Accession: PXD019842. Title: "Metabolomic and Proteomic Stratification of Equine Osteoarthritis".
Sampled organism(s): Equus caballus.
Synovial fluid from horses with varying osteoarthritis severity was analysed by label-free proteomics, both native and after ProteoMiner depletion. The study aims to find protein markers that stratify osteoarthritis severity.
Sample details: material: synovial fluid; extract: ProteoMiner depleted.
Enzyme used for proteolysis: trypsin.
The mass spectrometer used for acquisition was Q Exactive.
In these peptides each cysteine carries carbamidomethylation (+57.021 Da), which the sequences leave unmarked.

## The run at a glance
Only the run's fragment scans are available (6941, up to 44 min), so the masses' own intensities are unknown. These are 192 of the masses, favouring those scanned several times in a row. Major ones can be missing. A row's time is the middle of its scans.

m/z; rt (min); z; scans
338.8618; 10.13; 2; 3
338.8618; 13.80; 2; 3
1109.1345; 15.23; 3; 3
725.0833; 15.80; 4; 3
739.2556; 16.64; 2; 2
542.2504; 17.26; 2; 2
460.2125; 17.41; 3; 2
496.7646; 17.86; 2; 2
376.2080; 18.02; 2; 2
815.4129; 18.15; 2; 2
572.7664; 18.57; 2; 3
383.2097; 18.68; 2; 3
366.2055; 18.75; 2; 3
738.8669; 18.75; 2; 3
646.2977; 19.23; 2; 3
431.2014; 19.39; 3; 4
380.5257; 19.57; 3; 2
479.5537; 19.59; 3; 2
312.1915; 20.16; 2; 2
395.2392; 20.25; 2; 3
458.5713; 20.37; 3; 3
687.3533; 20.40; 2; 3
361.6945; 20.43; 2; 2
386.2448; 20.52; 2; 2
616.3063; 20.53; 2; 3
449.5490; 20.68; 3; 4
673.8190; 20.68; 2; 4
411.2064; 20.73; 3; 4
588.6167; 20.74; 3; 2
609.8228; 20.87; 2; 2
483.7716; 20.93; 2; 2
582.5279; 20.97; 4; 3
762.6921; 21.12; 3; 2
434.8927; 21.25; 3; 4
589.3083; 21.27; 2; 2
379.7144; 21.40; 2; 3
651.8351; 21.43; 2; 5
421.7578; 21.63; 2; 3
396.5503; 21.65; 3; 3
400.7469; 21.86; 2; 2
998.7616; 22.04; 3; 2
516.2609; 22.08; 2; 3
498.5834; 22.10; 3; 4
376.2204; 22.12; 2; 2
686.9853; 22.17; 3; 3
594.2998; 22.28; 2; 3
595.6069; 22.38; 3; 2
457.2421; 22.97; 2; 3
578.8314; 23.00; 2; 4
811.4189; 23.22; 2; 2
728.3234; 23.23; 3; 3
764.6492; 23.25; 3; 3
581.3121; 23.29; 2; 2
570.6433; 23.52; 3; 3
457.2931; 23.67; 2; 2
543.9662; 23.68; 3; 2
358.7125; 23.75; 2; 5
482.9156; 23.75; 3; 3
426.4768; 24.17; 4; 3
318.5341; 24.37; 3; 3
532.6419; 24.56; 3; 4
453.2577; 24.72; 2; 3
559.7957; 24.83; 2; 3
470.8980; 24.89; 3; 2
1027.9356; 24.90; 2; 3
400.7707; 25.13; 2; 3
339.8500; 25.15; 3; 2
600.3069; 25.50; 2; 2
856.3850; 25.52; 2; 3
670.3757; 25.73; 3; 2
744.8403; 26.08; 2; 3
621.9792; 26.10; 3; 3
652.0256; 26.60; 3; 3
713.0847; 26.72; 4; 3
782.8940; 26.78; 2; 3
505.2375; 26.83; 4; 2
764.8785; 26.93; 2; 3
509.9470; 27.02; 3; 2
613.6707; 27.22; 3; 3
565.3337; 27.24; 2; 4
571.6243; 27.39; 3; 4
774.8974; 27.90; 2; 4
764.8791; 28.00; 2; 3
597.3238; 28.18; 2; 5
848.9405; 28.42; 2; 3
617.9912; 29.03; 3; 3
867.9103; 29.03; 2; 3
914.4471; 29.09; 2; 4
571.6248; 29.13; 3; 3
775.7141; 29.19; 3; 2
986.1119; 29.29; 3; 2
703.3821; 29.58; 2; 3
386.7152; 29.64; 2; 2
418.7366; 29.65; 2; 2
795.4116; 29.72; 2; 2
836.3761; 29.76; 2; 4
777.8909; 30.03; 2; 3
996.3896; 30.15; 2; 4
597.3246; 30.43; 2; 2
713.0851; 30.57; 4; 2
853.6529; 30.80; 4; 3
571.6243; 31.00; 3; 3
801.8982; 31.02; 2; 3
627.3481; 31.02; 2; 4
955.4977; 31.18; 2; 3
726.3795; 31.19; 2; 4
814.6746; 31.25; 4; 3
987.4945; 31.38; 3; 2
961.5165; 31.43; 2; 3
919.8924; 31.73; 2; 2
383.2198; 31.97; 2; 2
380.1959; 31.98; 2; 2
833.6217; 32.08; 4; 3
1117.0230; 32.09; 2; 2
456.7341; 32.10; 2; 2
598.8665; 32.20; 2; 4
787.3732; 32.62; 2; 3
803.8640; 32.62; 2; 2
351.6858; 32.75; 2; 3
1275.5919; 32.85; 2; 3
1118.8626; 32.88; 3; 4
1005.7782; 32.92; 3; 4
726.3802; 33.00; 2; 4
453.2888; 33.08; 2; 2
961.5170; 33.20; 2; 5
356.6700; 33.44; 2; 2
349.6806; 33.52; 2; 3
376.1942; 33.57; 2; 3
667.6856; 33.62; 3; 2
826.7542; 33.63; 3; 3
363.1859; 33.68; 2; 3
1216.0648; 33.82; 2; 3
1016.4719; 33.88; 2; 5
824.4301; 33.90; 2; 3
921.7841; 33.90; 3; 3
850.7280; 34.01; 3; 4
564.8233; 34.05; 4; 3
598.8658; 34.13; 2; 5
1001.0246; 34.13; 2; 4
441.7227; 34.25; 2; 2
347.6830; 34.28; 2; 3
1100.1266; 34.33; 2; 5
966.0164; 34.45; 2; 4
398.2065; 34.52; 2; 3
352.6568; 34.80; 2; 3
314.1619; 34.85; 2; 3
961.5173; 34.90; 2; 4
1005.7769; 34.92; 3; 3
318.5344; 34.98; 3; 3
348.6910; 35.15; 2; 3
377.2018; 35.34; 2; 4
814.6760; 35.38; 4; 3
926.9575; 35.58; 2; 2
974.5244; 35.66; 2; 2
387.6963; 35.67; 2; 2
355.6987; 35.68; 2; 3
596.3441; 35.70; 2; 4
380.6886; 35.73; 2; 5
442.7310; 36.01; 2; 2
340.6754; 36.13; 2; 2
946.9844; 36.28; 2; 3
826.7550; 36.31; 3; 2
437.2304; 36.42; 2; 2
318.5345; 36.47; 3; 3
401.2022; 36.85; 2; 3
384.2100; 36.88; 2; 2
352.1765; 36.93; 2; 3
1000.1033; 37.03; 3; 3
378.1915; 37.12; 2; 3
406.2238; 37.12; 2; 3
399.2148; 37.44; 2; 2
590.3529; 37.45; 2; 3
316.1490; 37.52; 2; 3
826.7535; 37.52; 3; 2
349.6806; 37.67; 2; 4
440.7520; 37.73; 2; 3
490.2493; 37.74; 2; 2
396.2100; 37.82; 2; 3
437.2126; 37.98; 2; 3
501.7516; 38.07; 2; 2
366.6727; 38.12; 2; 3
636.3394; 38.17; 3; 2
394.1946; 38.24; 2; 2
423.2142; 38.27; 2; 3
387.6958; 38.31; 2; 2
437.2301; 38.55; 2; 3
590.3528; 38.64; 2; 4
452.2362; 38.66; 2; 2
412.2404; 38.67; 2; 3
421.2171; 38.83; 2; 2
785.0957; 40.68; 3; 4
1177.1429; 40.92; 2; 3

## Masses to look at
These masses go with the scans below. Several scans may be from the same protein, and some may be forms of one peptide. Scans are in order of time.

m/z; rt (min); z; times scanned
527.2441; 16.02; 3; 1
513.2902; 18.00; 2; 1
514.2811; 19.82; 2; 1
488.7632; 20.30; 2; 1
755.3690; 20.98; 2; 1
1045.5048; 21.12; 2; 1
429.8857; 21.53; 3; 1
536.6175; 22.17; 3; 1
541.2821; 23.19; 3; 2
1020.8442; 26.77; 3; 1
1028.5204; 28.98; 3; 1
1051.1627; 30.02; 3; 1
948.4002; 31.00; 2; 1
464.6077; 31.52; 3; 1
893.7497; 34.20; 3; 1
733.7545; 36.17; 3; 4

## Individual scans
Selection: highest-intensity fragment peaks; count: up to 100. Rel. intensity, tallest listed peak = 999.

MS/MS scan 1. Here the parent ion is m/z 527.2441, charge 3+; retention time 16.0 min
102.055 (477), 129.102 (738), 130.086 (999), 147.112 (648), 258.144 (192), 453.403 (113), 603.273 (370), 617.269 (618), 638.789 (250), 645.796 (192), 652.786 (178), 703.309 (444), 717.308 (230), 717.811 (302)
Identified fragments: 147.112 is y1; 617.269 is b10^2; 652.786 is b11^2; 717.308 is b12^2; 129.102 is y1-H2O; 130.086 is y1-NH3; 258.144 is y2-H2O; 645.796 is y11-H2O^2; 102.055 is E immonium; 717.811 is b12^2 M+1
First choice: DRSEEERTTEAEK
Assignment confidence: probable, 90%

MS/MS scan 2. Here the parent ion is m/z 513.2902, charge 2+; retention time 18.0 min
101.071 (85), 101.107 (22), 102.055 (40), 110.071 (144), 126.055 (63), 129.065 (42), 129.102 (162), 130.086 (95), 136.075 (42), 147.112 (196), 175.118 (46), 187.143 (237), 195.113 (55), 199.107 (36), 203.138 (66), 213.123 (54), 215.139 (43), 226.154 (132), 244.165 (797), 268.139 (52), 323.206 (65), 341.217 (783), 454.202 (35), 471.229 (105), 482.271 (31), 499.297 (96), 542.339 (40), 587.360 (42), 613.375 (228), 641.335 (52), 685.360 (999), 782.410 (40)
Identified fragments: 147.112 is y1; 244.165 is y2; 341.217 is y3; 215.139 is b2; 499.297 is b4; 685.360 is b6; 782.410 is b7; 129.102 is y1-H2O; 130.086 is y1-NH3; 226.154 is y2-H2O; 323.206 is y3-H2O; 482.271 is b4-NH3; 187.143 is a2; 195.113 is PP internal; 471.229 is QRAD internal; 101.071 is Q immonium; 101.107 is K immonium
First choice: TLQRADPPK
Assignment confidence: secure, 99%

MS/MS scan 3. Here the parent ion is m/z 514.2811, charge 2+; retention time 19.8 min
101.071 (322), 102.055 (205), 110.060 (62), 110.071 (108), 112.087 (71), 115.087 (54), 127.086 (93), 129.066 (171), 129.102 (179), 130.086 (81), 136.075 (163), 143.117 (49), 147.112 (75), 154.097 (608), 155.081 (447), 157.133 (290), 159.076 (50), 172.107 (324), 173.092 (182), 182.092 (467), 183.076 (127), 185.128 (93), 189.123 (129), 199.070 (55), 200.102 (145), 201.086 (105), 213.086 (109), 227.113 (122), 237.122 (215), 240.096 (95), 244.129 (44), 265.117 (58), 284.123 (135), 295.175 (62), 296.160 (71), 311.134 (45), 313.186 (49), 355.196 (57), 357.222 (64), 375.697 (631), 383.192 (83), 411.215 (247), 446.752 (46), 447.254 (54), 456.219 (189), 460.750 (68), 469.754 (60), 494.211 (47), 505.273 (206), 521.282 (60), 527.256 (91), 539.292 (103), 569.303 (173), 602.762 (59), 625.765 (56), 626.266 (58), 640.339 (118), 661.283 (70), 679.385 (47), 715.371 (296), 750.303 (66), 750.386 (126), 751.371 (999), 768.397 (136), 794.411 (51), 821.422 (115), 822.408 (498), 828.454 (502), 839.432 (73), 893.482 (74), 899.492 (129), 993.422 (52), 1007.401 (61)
Identified fragments: 189.123 is y2; 715.371 is y7; 828.454 is y8; 899.492 is y9; 200.102 is b2; 313.186 is b3; 768.397 is b7; 839.432 is b8; 469.754 is b9^2; 182.092 is b2-H2O; 183.076 is b2-NH3; 295.175 is b3-H2O; 296.160 is b3-NH3; 383.192 is b4-NH3; 539.292 is b5-NH3; 750.386 is b7-H2O; 751.371 is b7-NH3; 375.697 is b7-H2O^2; 821.422 is b8-H2O; 822.408 is b8-NH3; 411.215 is b8-H2O^2; 460.750 is b9-H2O^2; 101.071 is a1; 172.107 is a2; 505.273 is p-H2O^2; 157.133 is AI-CO internal; 185.128 is AI internal; 213.086 is PD internal; 284.123 is PDA internal; 357.222 is ISR internal; 456.219 is SRPD internal; 112.087 is R-NH3 immonium
First choice: QAISRPDAVA
Assignment confidence: secure, 99%

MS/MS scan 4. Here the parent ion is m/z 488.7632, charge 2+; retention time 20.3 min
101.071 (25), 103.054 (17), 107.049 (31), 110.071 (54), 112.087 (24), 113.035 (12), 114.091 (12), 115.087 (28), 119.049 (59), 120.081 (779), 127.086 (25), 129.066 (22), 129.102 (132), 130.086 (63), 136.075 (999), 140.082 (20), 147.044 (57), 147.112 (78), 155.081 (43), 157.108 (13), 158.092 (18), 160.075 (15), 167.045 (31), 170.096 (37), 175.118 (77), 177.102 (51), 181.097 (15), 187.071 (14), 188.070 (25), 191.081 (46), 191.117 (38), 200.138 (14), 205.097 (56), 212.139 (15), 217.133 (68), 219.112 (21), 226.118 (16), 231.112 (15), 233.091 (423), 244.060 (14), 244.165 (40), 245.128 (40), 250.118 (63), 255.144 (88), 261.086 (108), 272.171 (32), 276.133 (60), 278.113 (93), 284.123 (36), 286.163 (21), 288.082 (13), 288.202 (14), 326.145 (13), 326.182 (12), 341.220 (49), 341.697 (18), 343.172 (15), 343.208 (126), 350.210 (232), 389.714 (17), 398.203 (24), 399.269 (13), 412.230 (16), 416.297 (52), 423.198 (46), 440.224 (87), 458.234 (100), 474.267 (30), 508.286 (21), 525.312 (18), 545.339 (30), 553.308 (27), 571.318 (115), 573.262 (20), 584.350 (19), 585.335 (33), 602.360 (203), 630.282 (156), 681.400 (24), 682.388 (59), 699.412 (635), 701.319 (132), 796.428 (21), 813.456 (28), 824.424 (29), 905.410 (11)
Identified fragments: 147.112 is y1; 416.297 is y3; 545.339 is y4; 602.360 is y5; 699.412 is y6; 350.210 is y6^2; 813.456 is y7; 278.113 is b2; 129.102 is y1-H2O; 130.086 is y1-NH3; 399.269 is y3-NH3; 584.350 is y5-H2O; 585.335 is y5-NH3; 681.400 is y6-H2O; 682.388 is y6-NH3; 341.697 is y6-NH3^2; 796.428 is y7-NH3; 261.086 is b2-NH3; 250.118 is a2; 127.086 is PG-CO internal; 155.081 is PG internal; 187.071 is GE internal; 284.123 is PGE internal; 343.172 is GER internal; 440.224 is PGER internal; 553.308 is PGERI internal; 112.087 is R-NH3 immonium; 136.075 is Y immonium
First choice: YNPGERIK
Assignment confidence: secure, 99%

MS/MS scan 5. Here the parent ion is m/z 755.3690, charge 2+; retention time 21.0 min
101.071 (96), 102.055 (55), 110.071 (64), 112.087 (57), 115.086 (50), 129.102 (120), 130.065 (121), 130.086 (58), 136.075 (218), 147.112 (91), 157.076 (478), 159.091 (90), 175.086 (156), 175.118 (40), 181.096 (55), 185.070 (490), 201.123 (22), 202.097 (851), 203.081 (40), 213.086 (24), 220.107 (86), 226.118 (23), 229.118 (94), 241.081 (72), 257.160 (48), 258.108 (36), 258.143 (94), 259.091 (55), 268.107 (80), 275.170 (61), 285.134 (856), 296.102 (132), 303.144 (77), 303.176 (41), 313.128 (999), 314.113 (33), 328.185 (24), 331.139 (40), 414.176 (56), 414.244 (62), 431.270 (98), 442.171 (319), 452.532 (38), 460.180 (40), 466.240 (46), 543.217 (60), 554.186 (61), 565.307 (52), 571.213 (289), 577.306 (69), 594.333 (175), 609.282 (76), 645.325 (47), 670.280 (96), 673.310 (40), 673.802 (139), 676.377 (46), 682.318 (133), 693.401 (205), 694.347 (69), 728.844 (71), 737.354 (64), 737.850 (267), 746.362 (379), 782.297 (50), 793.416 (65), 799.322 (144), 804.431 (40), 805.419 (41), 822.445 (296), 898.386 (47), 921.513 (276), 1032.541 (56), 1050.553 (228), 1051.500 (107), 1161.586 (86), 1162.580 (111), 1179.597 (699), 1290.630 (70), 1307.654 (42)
Identified fragments: 147.112 is y1; 275.170 is y2; 431.270 is y3; 594.333 is y4; 693.401 is y5; 822.445 is y6; 921.513 is y7; 1050.553 is y8; 1179.597 is y9; 1307.654 is y10; 331.139 is b2; 460.180 is b3; 682.318 is b10^2; 129.102 is y1-H2O; 130.086 is y1-NH3; 257.160 is y2-H2O; 258.143 is y2-NH3; 414.244 is y3-NH3; 577.306 is y4-NH3; 676.377 is y5-NH3; 804.431 is y6-H2O; 805.419 is y6-NH3; 1032.541 is y8-H2O; 1161.586 is y9-H2O; 1162.580 is y9-NH3; 1290.630 is y10-NH3; 645.325 is y10-H2O^2; 313.128 is b2-H2O; 314.113 is b2-NH3; 442.171 is b3-H2O; 571.213 is b4-H2O; 670.280 is b5-H2O; 799.322 is b6-H2O; 898.386 is b7-H2O; 609.282 is b9-H2O^2; 673.310 is b10-H2O^2; 673.802 is b10-NH3^2; 175.086 is a1; 303.144 is a2; 746.362 is p-H2O^2; 201.123 is EV-CO internal; 229.118 is EV internal; 241.081 is EE-H2O internal; 258.108 is QE internal; 259.091 is EE internal; 328.185 is VEV internal; 101.071 is Q immonium; 102.055 is E immonium; 112.087 is R-NH3 immonium; 136.075 is Y immonium; 159.091 is W immonium
First choice: W[Oxidation]QEEVEVYRQK
Assignment confidence: probable, 90%

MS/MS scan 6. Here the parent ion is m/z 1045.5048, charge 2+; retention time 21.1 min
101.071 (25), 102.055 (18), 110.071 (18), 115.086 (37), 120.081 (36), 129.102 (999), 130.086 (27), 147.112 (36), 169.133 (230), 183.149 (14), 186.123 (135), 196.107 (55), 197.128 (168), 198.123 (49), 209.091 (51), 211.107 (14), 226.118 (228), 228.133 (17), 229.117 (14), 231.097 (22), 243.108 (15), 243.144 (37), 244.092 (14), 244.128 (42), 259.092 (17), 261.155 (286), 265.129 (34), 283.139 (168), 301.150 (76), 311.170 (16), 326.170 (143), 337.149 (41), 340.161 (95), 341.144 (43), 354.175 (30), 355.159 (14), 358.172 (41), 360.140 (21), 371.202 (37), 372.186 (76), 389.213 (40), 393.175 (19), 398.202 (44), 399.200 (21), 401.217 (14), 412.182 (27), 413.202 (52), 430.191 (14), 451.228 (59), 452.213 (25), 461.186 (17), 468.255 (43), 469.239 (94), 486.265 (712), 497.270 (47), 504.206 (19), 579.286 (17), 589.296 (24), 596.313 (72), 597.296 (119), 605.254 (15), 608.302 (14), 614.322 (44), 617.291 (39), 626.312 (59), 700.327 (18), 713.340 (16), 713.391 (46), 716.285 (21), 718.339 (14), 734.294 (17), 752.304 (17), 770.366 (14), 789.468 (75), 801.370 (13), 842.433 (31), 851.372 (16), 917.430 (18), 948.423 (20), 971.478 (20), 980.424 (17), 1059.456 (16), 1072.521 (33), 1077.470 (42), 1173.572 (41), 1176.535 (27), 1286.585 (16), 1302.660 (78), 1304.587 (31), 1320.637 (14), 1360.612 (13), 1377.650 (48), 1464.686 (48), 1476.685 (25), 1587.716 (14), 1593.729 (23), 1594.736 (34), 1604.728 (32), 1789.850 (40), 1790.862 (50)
Identified fragments: 147.112 is y1; 261.155 is y2; 389.213 is y3; 486.265 is y4; 614.322 is y5; 713.391 is y6; 842.433 is y7; 971.478 is y8; 1072.521 is y9; 1173.572 is y10; 1320.637 is y11; 1377.650 is y12; 1464.686 is y13; 1593.729 is y14; 1789.850 is y16; 301.150 is b3; 398.202 is b4; 497.270 is b5; 626.312 is b6; 713.340 is b7; 770.366 is b8; 917.430 is b9; 1476.685 is b14; 1604.728 is b15; 129.102 is y1-H2O; 130.086 is y1-NH3; 243.144 is y2-H2O; 244.128 is y2-NH3; 371.202 is y3-H2O; 372.186 is y3-NH3; 468.255 is y4-H2O; 469.239 is y4-NH3; 597.296 is y5-NH3; 283.139 is b3-H2O; 608.302 is b6-H2O; 1587.716 is b15-NH3; 326.170 is PVE internal; 340.161 is PQN internal; 354.175 is QPQ internal; 360.140 is TEE internal; 393.175 is SGFT internal; 413.202 is PVES internal; 461.186 is TTEE internal; 617.291 is PVESGF internal; 101.071 is Q immonium; 102.055 is E immonium; 120.081 is F immonium; 1594.736 is y14 M+1; 1790.862 is y16 M+1
First choice: DGKPVESGFTTEEVQPQNK
Assignment confidence: secure, 98%

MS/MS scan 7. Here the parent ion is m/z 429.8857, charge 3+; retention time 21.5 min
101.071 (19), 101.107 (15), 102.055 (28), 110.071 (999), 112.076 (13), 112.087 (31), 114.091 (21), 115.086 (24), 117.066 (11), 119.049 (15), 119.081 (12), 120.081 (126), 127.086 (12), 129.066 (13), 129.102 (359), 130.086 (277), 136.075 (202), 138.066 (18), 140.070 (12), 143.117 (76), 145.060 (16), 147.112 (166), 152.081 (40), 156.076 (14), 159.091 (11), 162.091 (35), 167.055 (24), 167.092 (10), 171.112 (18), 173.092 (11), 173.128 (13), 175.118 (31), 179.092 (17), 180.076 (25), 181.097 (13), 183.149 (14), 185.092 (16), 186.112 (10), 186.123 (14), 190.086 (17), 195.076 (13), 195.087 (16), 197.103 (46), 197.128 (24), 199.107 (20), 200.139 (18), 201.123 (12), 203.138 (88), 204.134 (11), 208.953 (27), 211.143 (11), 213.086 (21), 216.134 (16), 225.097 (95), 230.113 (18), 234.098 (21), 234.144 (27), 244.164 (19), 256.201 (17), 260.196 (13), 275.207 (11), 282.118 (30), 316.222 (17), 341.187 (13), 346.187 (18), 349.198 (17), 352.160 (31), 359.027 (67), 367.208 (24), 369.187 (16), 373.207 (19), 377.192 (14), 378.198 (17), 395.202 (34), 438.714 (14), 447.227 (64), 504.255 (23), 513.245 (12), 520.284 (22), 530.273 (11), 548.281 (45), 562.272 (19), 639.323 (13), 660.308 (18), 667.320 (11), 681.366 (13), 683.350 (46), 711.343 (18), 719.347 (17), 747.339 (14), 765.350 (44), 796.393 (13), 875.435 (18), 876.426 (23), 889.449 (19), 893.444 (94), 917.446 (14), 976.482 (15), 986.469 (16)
Identified fragments: 147.112 is y1; 234.144 is y2; 378.198 is y4; 681.366 is y6; 341.187 is y6^2; 796.393 is y7; 893.444 is y8; 447.227 is y8^2; 225.097 is b2; 282.118 is b3; 395.202 is b4; 129.102 is y1-H2O; 130.086 is y1-NH3; 216.134 is y2-H2O; 875.435 is y8-H2O; 876.426 is y8-NH3; 438.714 is y8-NH3^2; 377.192 is b4-H2O; 562.272 is b11-H2O^2; 197.103 is a2; 367.208 is a4; 117.066 is SG-CO internal; 143.117 is GI-CO internal; 145.060 is SG internal; 171.112 is GI internal; 183.149 is IP-CO internal; 185.092 is PD-CO internal; 211.143 is IP internal; 213.086 is PD internal; 369.187 is PDR internal; 660.308 is PDRFSG internal; 101.107 is K immonium; 110.071 is H immonium; 112.087 is R-NH3 immonium; 120.081 is F immonium
First choice: HSGIPDRFSGSK
Assignment confidence: secure, 99%

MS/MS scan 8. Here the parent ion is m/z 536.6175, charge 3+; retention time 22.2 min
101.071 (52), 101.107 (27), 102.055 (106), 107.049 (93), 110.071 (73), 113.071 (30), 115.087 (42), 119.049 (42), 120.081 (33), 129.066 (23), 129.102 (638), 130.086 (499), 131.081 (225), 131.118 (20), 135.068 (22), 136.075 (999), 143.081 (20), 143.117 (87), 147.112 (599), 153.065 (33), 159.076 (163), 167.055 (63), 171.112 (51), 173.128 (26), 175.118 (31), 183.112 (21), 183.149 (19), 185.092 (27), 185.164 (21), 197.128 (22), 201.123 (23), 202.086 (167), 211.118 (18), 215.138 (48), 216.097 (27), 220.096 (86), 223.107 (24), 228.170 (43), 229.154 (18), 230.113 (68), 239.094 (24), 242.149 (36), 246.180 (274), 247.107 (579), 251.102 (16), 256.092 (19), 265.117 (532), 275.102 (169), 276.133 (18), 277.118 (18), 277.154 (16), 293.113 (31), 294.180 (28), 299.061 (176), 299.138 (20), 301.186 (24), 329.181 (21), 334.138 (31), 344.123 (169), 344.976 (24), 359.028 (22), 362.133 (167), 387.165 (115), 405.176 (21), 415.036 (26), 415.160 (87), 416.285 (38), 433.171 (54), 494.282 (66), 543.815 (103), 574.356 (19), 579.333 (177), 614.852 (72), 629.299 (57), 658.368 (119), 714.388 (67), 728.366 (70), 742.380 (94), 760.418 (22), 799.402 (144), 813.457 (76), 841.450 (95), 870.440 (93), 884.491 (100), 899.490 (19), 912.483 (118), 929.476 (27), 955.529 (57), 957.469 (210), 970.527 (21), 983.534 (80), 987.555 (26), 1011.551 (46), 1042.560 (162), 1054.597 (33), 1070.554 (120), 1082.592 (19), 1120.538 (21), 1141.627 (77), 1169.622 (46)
Identified fragments: 147.112 is y1; 246.180 is y2; 416.285 is y4; 574.356 is y6; 760.418 is y8; 987.555 is y10; 494.282 is y10^2; 543.815 is y11^2; 579.333 is y12^2; 614.852 is y13^2; 658.368 is y14^2; 293.113 is b2; 129.102 is y1-H2O; 130.086 is y1-NH3; 228.170 is y2-H2O; 229.154 is y2-NH3; 899.490 is y9-NH3; 970.527 is y10-NH3; 275.102 is b2-H2O; 362.133 is b3-H2O; 433.171 is b4-H2O; 102.055 is a1; 265.117 is a2; 101.071 is AG-CO internal; 115.087 is AA-CO internal; 129.066 is AG internal; 131.081 is SA-CO internal; 143.081 is AA internal; 143.117 is AV-CO internal; 159.076 is SA internal; 171.112 is AV internal; 216.097 is SAG internal; 223.107 is YS-CO internal; 230.113 is SAA internal; 242.149 is AAV internal; 251.102 is YS internal; 329.181 is SAAV internal; 101.107 is K immonium; 136.075 is Y immonium
First choice: EYSAAVARGESAGLVK
Assignment confidence: secure, 99%

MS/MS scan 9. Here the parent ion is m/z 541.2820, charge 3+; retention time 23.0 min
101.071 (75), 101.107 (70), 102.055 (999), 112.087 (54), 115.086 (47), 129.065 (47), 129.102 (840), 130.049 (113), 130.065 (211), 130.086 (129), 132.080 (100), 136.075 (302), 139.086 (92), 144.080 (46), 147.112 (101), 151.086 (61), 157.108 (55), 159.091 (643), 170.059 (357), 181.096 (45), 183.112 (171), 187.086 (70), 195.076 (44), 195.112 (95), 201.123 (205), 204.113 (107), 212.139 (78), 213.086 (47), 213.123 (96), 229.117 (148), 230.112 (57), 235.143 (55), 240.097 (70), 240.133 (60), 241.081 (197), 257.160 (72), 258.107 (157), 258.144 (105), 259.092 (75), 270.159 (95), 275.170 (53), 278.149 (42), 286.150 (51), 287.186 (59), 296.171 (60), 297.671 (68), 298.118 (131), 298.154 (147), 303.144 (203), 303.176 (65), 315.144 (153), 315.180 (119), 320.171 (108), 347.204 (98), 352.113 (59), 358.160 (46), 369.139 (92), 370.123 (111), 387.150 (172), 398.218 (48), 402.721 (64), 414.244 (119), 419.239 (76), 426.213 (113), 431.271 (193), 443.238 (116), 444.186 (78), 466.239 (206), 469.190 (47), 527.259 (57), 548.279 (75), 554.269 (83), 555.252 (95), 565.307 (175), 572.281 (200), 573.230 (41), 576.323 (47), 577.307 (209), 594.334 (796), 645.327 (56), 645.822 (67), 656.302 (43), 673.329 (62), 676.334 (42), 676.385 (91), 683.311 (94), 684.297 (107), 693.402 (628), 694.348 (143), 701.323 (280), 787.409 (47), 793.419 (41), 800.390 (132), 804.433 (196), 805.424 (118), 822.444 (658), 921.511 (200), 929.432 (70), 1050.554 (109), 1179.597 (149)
Relative to scan 5, the neutral mass is about 112.10 Da heavier. Recurring here: that scan's y2, y3, y4, y5, y6, y7, y8 and y9. Moved by the same mass: that scan's b2 to 443.238 (b3 here), b3 to 572.281 (b4 here).
Identified fragments: 147.112 is y1; 275.170 is y2; 431.271 is y3; 594.334 is y4; 297.671 is y4^2; 693.402 is y5; 347.204 is y5^2; 822.444 is y6; 921.511 is y7; 1050.554 is y8; 1179.597 is y9; 315.180 is b2; 443.238 is b3; 572.281 is b4; 701.323 is b5; 800.390 is b6; 929.432 is b7; 129.102 is y1-H2O; 130.086 is y1-NH3; 257.160 is y2-H2O; 258.144 is y2-NH3; 414.244 is y3-NH3; 576.323 is y4-H2O; 577.307 is y4-NH3; 804.433 is y6-H2O; 805.424 is y6-NH3; 402.721 is y6-H2O^2; 645.327 is y10-H2O^2; 645.822 is y10-NH3^2; 298.154 is b2-NH3; 426.213 is b3-NH3; 554.269 is b4-H2O; 555.252 is b4-NH3; 683.311 is b5-H2O; 684.297 is b5-NH3; 101.107 is a1; 287.186 is a2; 673.329 is a5; 201.123 is EV-CO internal; 229.117 is EV internal; 230.112 is QE-CO internal; 240.097 is QE-H2O internal; 241.081 is EE-H2O internal; 258.107 is QE internal; 259.092 is EE internal; 315.144 is WQ internal; 320.171 is YR internal; 358.160 is EEV internal; 369.139 is QEE-H2O internal; 387.150 is QEE internal; 419.239 is VYR internal; 444.186 is WQE internal; 548.279 is EVYR internal; 573.230 is WQEE internal; 101.071 is Q immonium; 102.055 is E immonium; 112.087 is R-NH3 immonium; 136.075 is Y immonium; 159.091 is W immonium
First choice: KWQEEVEVYRQK
Assignment confidence: secure, 99%

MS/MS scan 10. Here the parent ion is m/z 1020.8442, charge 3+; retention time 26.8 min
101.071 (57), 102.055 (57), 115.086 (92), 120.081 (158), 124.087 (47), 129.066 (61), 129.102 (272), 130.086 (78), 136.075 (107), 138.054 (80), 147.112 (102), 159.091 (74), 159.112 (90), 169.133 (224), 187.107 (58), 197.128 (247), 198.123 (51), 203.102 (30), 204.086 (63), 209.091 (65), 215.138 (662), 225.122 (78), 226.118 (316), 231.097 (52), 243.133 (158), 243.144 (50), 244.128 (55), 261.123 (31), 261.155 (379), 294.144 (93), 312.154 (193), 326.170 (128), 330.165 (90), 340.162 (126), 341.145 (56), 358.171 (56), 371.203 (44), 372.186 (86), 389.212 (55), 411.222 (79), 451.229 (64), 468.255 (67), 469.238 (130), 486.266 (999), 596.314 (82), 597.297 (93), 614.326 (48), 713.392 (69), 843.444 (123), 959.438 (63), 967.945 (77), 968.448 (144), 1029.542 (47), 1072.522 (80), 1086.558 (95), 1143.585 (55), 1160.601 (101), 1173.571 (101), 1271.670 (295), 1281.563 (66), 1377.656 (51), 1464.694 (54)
Against scan 6, the neutral mass is about 970.52 Da heavier. Recurring here: that scan's y3, y4, y5, y6, y9, y10, y12 and y13. Moved by the same mass: scan 6's b3 to 1271.670 (b11 here).
Identified fragments: 147.112 is y1; 261.155 is y2; 389.212 is y3; 486.266 is y4; 614.326 is y5; 713.392 is y6; 1072.522 is y9; 1173.571 is y10; 1377.656 is y12; 1464.694 is y13; 243.133 is b2; 330.165 is b3; 1086.558 is b9; 1143.585 is b10; 1271.670 is b11; 129.102 is y1-H2O; 130.086 is y1-NH3; 243.144 is y2-H2O; 244.128 is y2-NH3; 371.203 is y3-H2O; 372.186 is y3-NH3; 468.255 is y4-H2O; 469.238 is y4-NH3; 597.297 is y5-NH3; 225.122 is b2-H2O; 312.154 is b3-H2O; 411.222 is b4-H2O; 102.055 is a1; 215.138 is a2; 159.112 is SV-CO internal; 169.133 is PV-CO internal; 187.107 is SV internal; 197.128 is PV internal; 198.123 is QP-CO internal; 203.102 is TT internal; 226.118 is QP internal; 231.097 is TE internal; 326.170 is PVE internal; 340.162 is PQN internal; 101.071 is Q immonium; 120.081 is F immonium; 159.091 is W immonium
First choice: EISVSWLRDGKPVESGFTTEEVQPQNK
Assignment confidence: secure, 99%

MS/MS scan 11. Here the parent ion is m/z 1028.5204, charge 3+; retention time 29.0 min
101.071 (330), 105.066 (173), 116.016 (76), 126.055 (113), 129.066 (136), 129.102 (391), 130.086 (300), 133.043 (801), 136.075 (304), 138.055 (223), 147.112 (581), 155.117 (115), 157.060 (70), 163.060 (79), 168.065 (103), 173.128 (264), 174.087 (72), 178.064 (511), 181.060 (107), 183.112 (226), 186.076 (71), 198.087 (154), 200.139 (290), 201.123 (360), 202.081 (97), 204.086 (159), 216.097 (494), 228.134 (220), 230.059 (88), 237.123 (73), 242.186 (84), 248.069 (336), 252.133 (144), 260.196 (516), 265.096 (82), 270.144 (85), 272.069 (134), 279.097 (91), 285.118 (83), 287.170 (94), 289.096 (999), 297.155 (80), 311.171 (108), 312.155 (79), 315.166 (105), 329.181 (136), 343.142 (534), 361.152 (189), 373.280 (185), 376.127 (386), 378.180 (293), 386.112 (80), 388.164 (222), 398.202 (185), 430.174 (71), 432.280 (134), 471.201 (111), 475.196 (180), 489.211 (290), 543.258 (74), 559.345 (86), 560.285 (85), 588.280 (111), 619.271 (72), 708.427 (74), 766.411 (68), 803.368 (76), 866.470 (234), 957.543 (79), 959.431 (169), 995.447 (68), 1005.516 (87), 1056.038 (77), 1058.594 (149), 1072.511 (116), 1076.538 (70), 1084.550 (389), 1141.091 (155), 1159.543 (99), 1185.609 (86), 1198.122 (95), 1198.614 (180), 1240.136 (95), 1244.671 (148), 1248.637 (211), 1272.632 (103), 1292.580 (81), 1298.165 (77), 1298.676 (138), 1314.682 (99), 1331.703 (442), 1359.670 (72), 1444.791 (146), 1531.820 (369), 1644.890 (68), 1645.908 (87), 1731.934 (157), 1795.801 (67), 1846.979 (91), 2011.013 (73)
Identified fragments: 147.112 is y1; 260.196 is y2; 373.280 is y3; 559.345 is y5; 957.543 is y8; 1058.594 is y9; 1244.671 is y10; 1331.703 is y11; 1444.791 is y12; 1531.820 is y13; 766.411 is y13^2; 1644.890 is y14; 1731.934 is y15; 866.470 is y15^2; 1005.516 is y17^2; 1056.038 is y18^2; 1084.550 is y19^2; 1141.091 is y20^2; 1198.122 is y21^2; 1248.637 is y22^2; 1298.165 is y23^2; 201.123 is b2; 361.152 is b3; 489.211 is b4; 588.280 is b5; 803.368 is b7; 129.102 is y1-H2O; 130.086 is y1-NH3; 242.186 is y2-H2O; 1314.682 is y11-NH3; 183.112 is b2-H2O; 343.142 is b3-H2O; 471.201 is b4-H2O; 173.128 is a2; 560.285 is a5; 198.087 is TN-H2O internal; 200.139 is QV-CO internal; 216.097 is TN internal; 228.134 is QV internal; 230.059 is SC-H2O internal; 248.069 is SC internal; 279.097 is YD internal; 289.096 is CQ internal; 297.155 is VTN-H2O internal; 311.171 is QVT-H2O internal; 315.166 is VTN internal; 329.181 is QVT internal; 376.127 is SCQ internal; 388.164 is CQV internal; 475.196 is SCQV internal; 101.071 is Q immonium; 133.043 is C(cam) immonium; 136.075 is Y immonium; 1198.614 is y21^2 M+1; 1298.676 is y23^2 M+1
First choice: LSCQVTNLGTYDSLSISWTRQNGEILK
Assignment confidence: secure, 99%

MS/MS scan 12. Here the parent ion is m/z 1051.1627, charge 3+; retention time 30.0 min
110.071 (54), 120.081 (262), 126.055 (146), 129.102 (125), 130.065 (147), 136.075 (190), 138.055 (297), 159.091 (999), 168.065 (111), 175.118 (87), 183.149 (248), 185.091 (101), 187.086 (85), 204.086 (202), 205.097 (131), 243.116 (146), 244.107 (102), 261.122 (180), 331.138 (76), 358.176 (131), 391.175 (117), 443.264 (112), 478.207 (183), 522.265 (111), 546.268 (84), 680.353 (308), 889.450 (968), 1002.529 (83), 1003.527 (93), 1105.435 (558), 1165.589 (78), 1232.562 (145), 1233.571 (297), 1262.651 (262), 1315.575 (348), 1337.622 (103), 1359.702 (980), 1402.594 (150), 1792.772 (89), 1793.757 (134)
Identified fragments: 175.118 is y1; 522.265 is y4; 889.450 is y8; 1002.529 is y9; 1165.589 is y10; 1262.651 is y11; 1359.702 is y12; 680.353 is y12^2; 1232.562 is y21^2; 205.097 is b2; 391.175 is b3; 478.207 is b4; 1792.772 is b15; 187.086 is b2-H2O; 185.091 is SP internal; 244.107 is GW internal; 261.122 is PY internal; 331.138 is GWS internal; 358.176 is PPY internal; 120.081 is F immonium; 136.075 is Y immonium; 159.091 is W immonium; 1003.527 is y9 M+1
First choice: FGWSPIPSCREVTCDPPYIPNGVYSPR
Assignment confidence: probable, 90%

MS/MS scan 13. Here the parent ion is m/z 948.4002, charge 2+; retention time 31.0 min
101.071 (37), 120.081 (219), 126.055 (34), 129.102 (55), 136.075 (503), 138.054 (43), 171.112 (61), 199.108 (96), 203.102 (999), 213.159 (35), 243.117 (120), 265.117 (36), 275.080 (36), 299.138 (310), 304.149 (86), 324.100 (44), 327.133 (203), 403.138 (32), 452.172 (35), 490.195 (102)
Identified fragments: 203.102 is y2; 304.149 is y3; 327.133 is b2; 490.195 is b3; 299.138 is a2; 171.112 is TP-CO internal; 199.108 is TP internal; 275.080 is CN internal; 324.100 is YC internal; 403.138 is CNQ internal; 101.071 is Q immonium; 120.081 is F immonium; 136.075 is Y immonium
First choice: YYYYYCNQNFLTPS
Assignment confidence: favoured, 65%
Alternative assignments: none of these - outside chance, 35%

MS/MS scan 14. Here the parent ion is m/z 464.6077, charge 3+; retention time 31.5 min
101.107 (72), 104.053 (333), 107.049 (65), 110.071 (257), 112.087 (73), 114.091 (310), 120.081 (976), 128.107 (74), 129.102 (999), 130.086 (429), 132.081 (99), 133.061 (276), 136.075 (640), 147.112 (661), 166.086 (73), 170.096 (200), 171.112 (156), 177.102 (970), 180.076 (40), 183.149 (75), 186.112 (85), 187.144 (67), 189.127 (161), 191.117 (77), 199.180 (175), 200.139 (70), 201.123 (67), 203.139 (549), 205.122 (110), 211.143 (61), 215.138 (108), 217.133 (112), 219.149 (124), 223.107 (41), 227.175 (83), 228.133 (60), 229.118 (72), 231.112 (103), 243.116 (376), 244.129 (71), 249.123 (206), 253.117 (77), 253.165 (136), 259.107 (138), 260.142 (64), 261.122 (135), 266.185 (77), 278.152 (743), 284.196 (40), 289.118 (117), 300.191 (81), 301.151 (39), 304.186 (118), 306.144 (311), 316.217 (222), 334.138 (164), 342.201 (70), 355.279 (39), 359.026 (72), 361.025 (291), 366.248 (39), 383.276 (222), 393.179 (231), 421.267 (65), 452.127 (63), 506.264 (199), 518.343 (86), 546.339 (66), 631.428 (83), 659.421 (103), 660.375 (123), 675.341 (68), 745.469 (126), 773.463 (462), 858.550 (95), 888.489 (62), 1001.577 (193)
Identified fragments: 147.112 is y1; 278.152 is y2; 393.179 is y3; 506.264 is y4; 227.175 is b2; 383.276 is b3; 659.421 is b5; 773.463 is b6; 129.102 is y1-H2O; 130.086 is y1-NH3; 260.142 is y2-H2O; 366.248 is b3-NH3; 199.180 is a2; 355.279 is a3; 631.428 is a5; 745.469 is a6; 342.201 is ILD internal; 546.339 is LRIY internal; 101.107 is K immonium; 104.053 is M immonium; 112.087 is R-NH3 immonium; 136.075 is Y immonium
First choice: ILRIYNILDMK
Assignment confidence: secure, 99%

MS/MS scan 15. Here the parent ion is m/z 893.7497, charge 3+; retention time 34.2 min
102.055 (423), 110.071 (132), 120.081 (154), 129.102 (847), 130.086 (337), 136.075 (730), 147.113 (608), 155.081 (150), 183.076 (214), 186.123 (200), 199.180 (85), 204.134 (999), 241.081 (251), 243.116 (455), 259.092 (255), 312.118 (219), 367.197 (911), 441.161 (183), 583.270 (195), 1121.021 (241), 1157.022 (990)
Identified fragments: no assignments
First choice: no reliable match

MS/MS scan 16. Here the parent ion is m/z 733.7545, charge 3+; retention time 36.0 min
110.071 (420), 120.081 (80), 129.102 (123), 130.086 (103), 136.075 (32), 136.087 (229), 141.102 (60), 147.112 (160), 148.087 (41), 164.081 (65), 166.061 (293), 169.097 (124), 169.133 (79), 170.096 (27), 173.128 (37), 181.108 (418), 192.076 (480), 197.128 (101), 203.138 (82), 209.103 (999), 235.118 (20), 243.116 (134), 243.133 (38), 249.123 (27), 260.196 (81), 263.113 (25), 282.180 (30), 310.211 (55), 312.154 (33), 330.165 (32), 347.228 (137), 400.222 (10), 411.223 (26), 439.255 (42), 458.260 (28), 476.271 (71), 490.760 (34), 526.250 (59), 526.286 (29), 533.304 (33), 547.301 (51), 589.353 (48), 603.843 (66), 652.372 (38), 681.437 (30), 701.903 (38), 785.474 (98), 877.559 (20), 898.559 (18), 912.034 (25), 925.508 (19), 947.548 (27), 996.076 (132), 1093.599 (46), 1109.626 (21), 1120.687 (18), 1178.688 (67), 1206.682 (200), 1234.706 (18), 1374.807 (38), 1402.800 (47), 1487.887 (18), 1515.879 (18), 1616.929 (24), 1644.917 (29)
Identified fragments: 147.112 is y1; 260.196 is y2; 347.228 is y3; 476.271 is y4; 589.353 is y5; 785.474 is y7; 898.559 is y8; 912.034 is y16^2; 947.548 is y17^2; 996.076 is y18^2; 209.103 is b2; 129.102 is y1-H2O; 130.086 is y1-NH3; 458.260 is y4-H2O; 181.108 is a2; 141.102 is PA-CO internal; 169.097 is PA internal; 169.133 is PV-CO internal; 197.128 is PV internal; 235.118 is HP internal; 243.133 is LE internal; 282.180 is PAL internal; 310.211 is LPV internal; 312.154 is LES-H2O internal; 330.165 is LES internal; 411.223 is PALE internal; 439.255 is PVLE internal; 526.250 is PALED internal; 526.286 is PVLES internal; 110.071 is H immonium
First choice: AHPALEDLRQGLLPVLESLK
Assignment confidence: secure, 99%

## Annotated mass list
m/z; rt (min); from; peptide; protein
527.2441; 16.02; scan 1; DRSEEERTTEAEK; -
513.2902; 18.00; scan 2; TLQRADPPK; Ig-like domain-containing protein (A0A3Q2HJE2)
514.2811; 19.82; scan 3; QAISRPDAVA; IGHM
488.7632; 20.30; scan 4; YNPGERIK; C4a anaphylatoxin (A0A9L0R7H5)
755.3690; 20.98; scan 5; W[Oxidation]QEEVEVYRQK; APOA1
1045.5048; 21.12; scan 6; DGKPVESGFTTEEVQPQNK; IGHM
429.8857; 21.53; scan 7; HSGIPDRFSGSK; IGL
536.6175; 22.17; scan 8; EYSAAVARGESAGLVK; ITIH4
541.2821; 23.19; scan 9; KWQEEVEVYRQK; APOA1
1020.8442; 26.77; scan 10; EISVSWLRDGKPVESGFTTEEVQPQNK; IGHM
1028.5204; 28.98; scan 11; LSCQVTNLGTYDSLSISWTRQNGEILK; IGHM
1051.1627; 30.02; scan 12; FGWSPIPSCREVTCDPPYIPNGVYSPR; CFH
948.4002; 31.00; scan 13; YYYYYCNQNFLTPS (uncertain); CFH, if the peptide is right
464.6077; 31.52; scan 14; ILRIYNILDMK; C4a anaphylatoxin (A0A9L0R7H5)
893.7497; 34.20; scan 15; unknown; -
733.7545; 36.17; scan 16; AHPALEDLRQGLLPVLESLK; APOA1

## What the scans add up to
- Scans 3, 6, 10 and 11: 4 peptides of Ig mu chain C region (IGHM, A0A3Q2H908). These scans cover residues 270-296, 369-395 and 443-452 of its 601 residues.
- Scans 4 and 14: 2 peptides of C4a anaphylatoxin (LOC100059239, A0A9L0R7H5). These scans cover residues 581-588 and 1380-1390 of its 1744 residues.
- Scans 5, 9 and 16: 3 peptides of Apolipoprotein A-I (APOA1, A0A9L0RR06). These scans cover residues 130-141 and 215-234 of its 251 residues.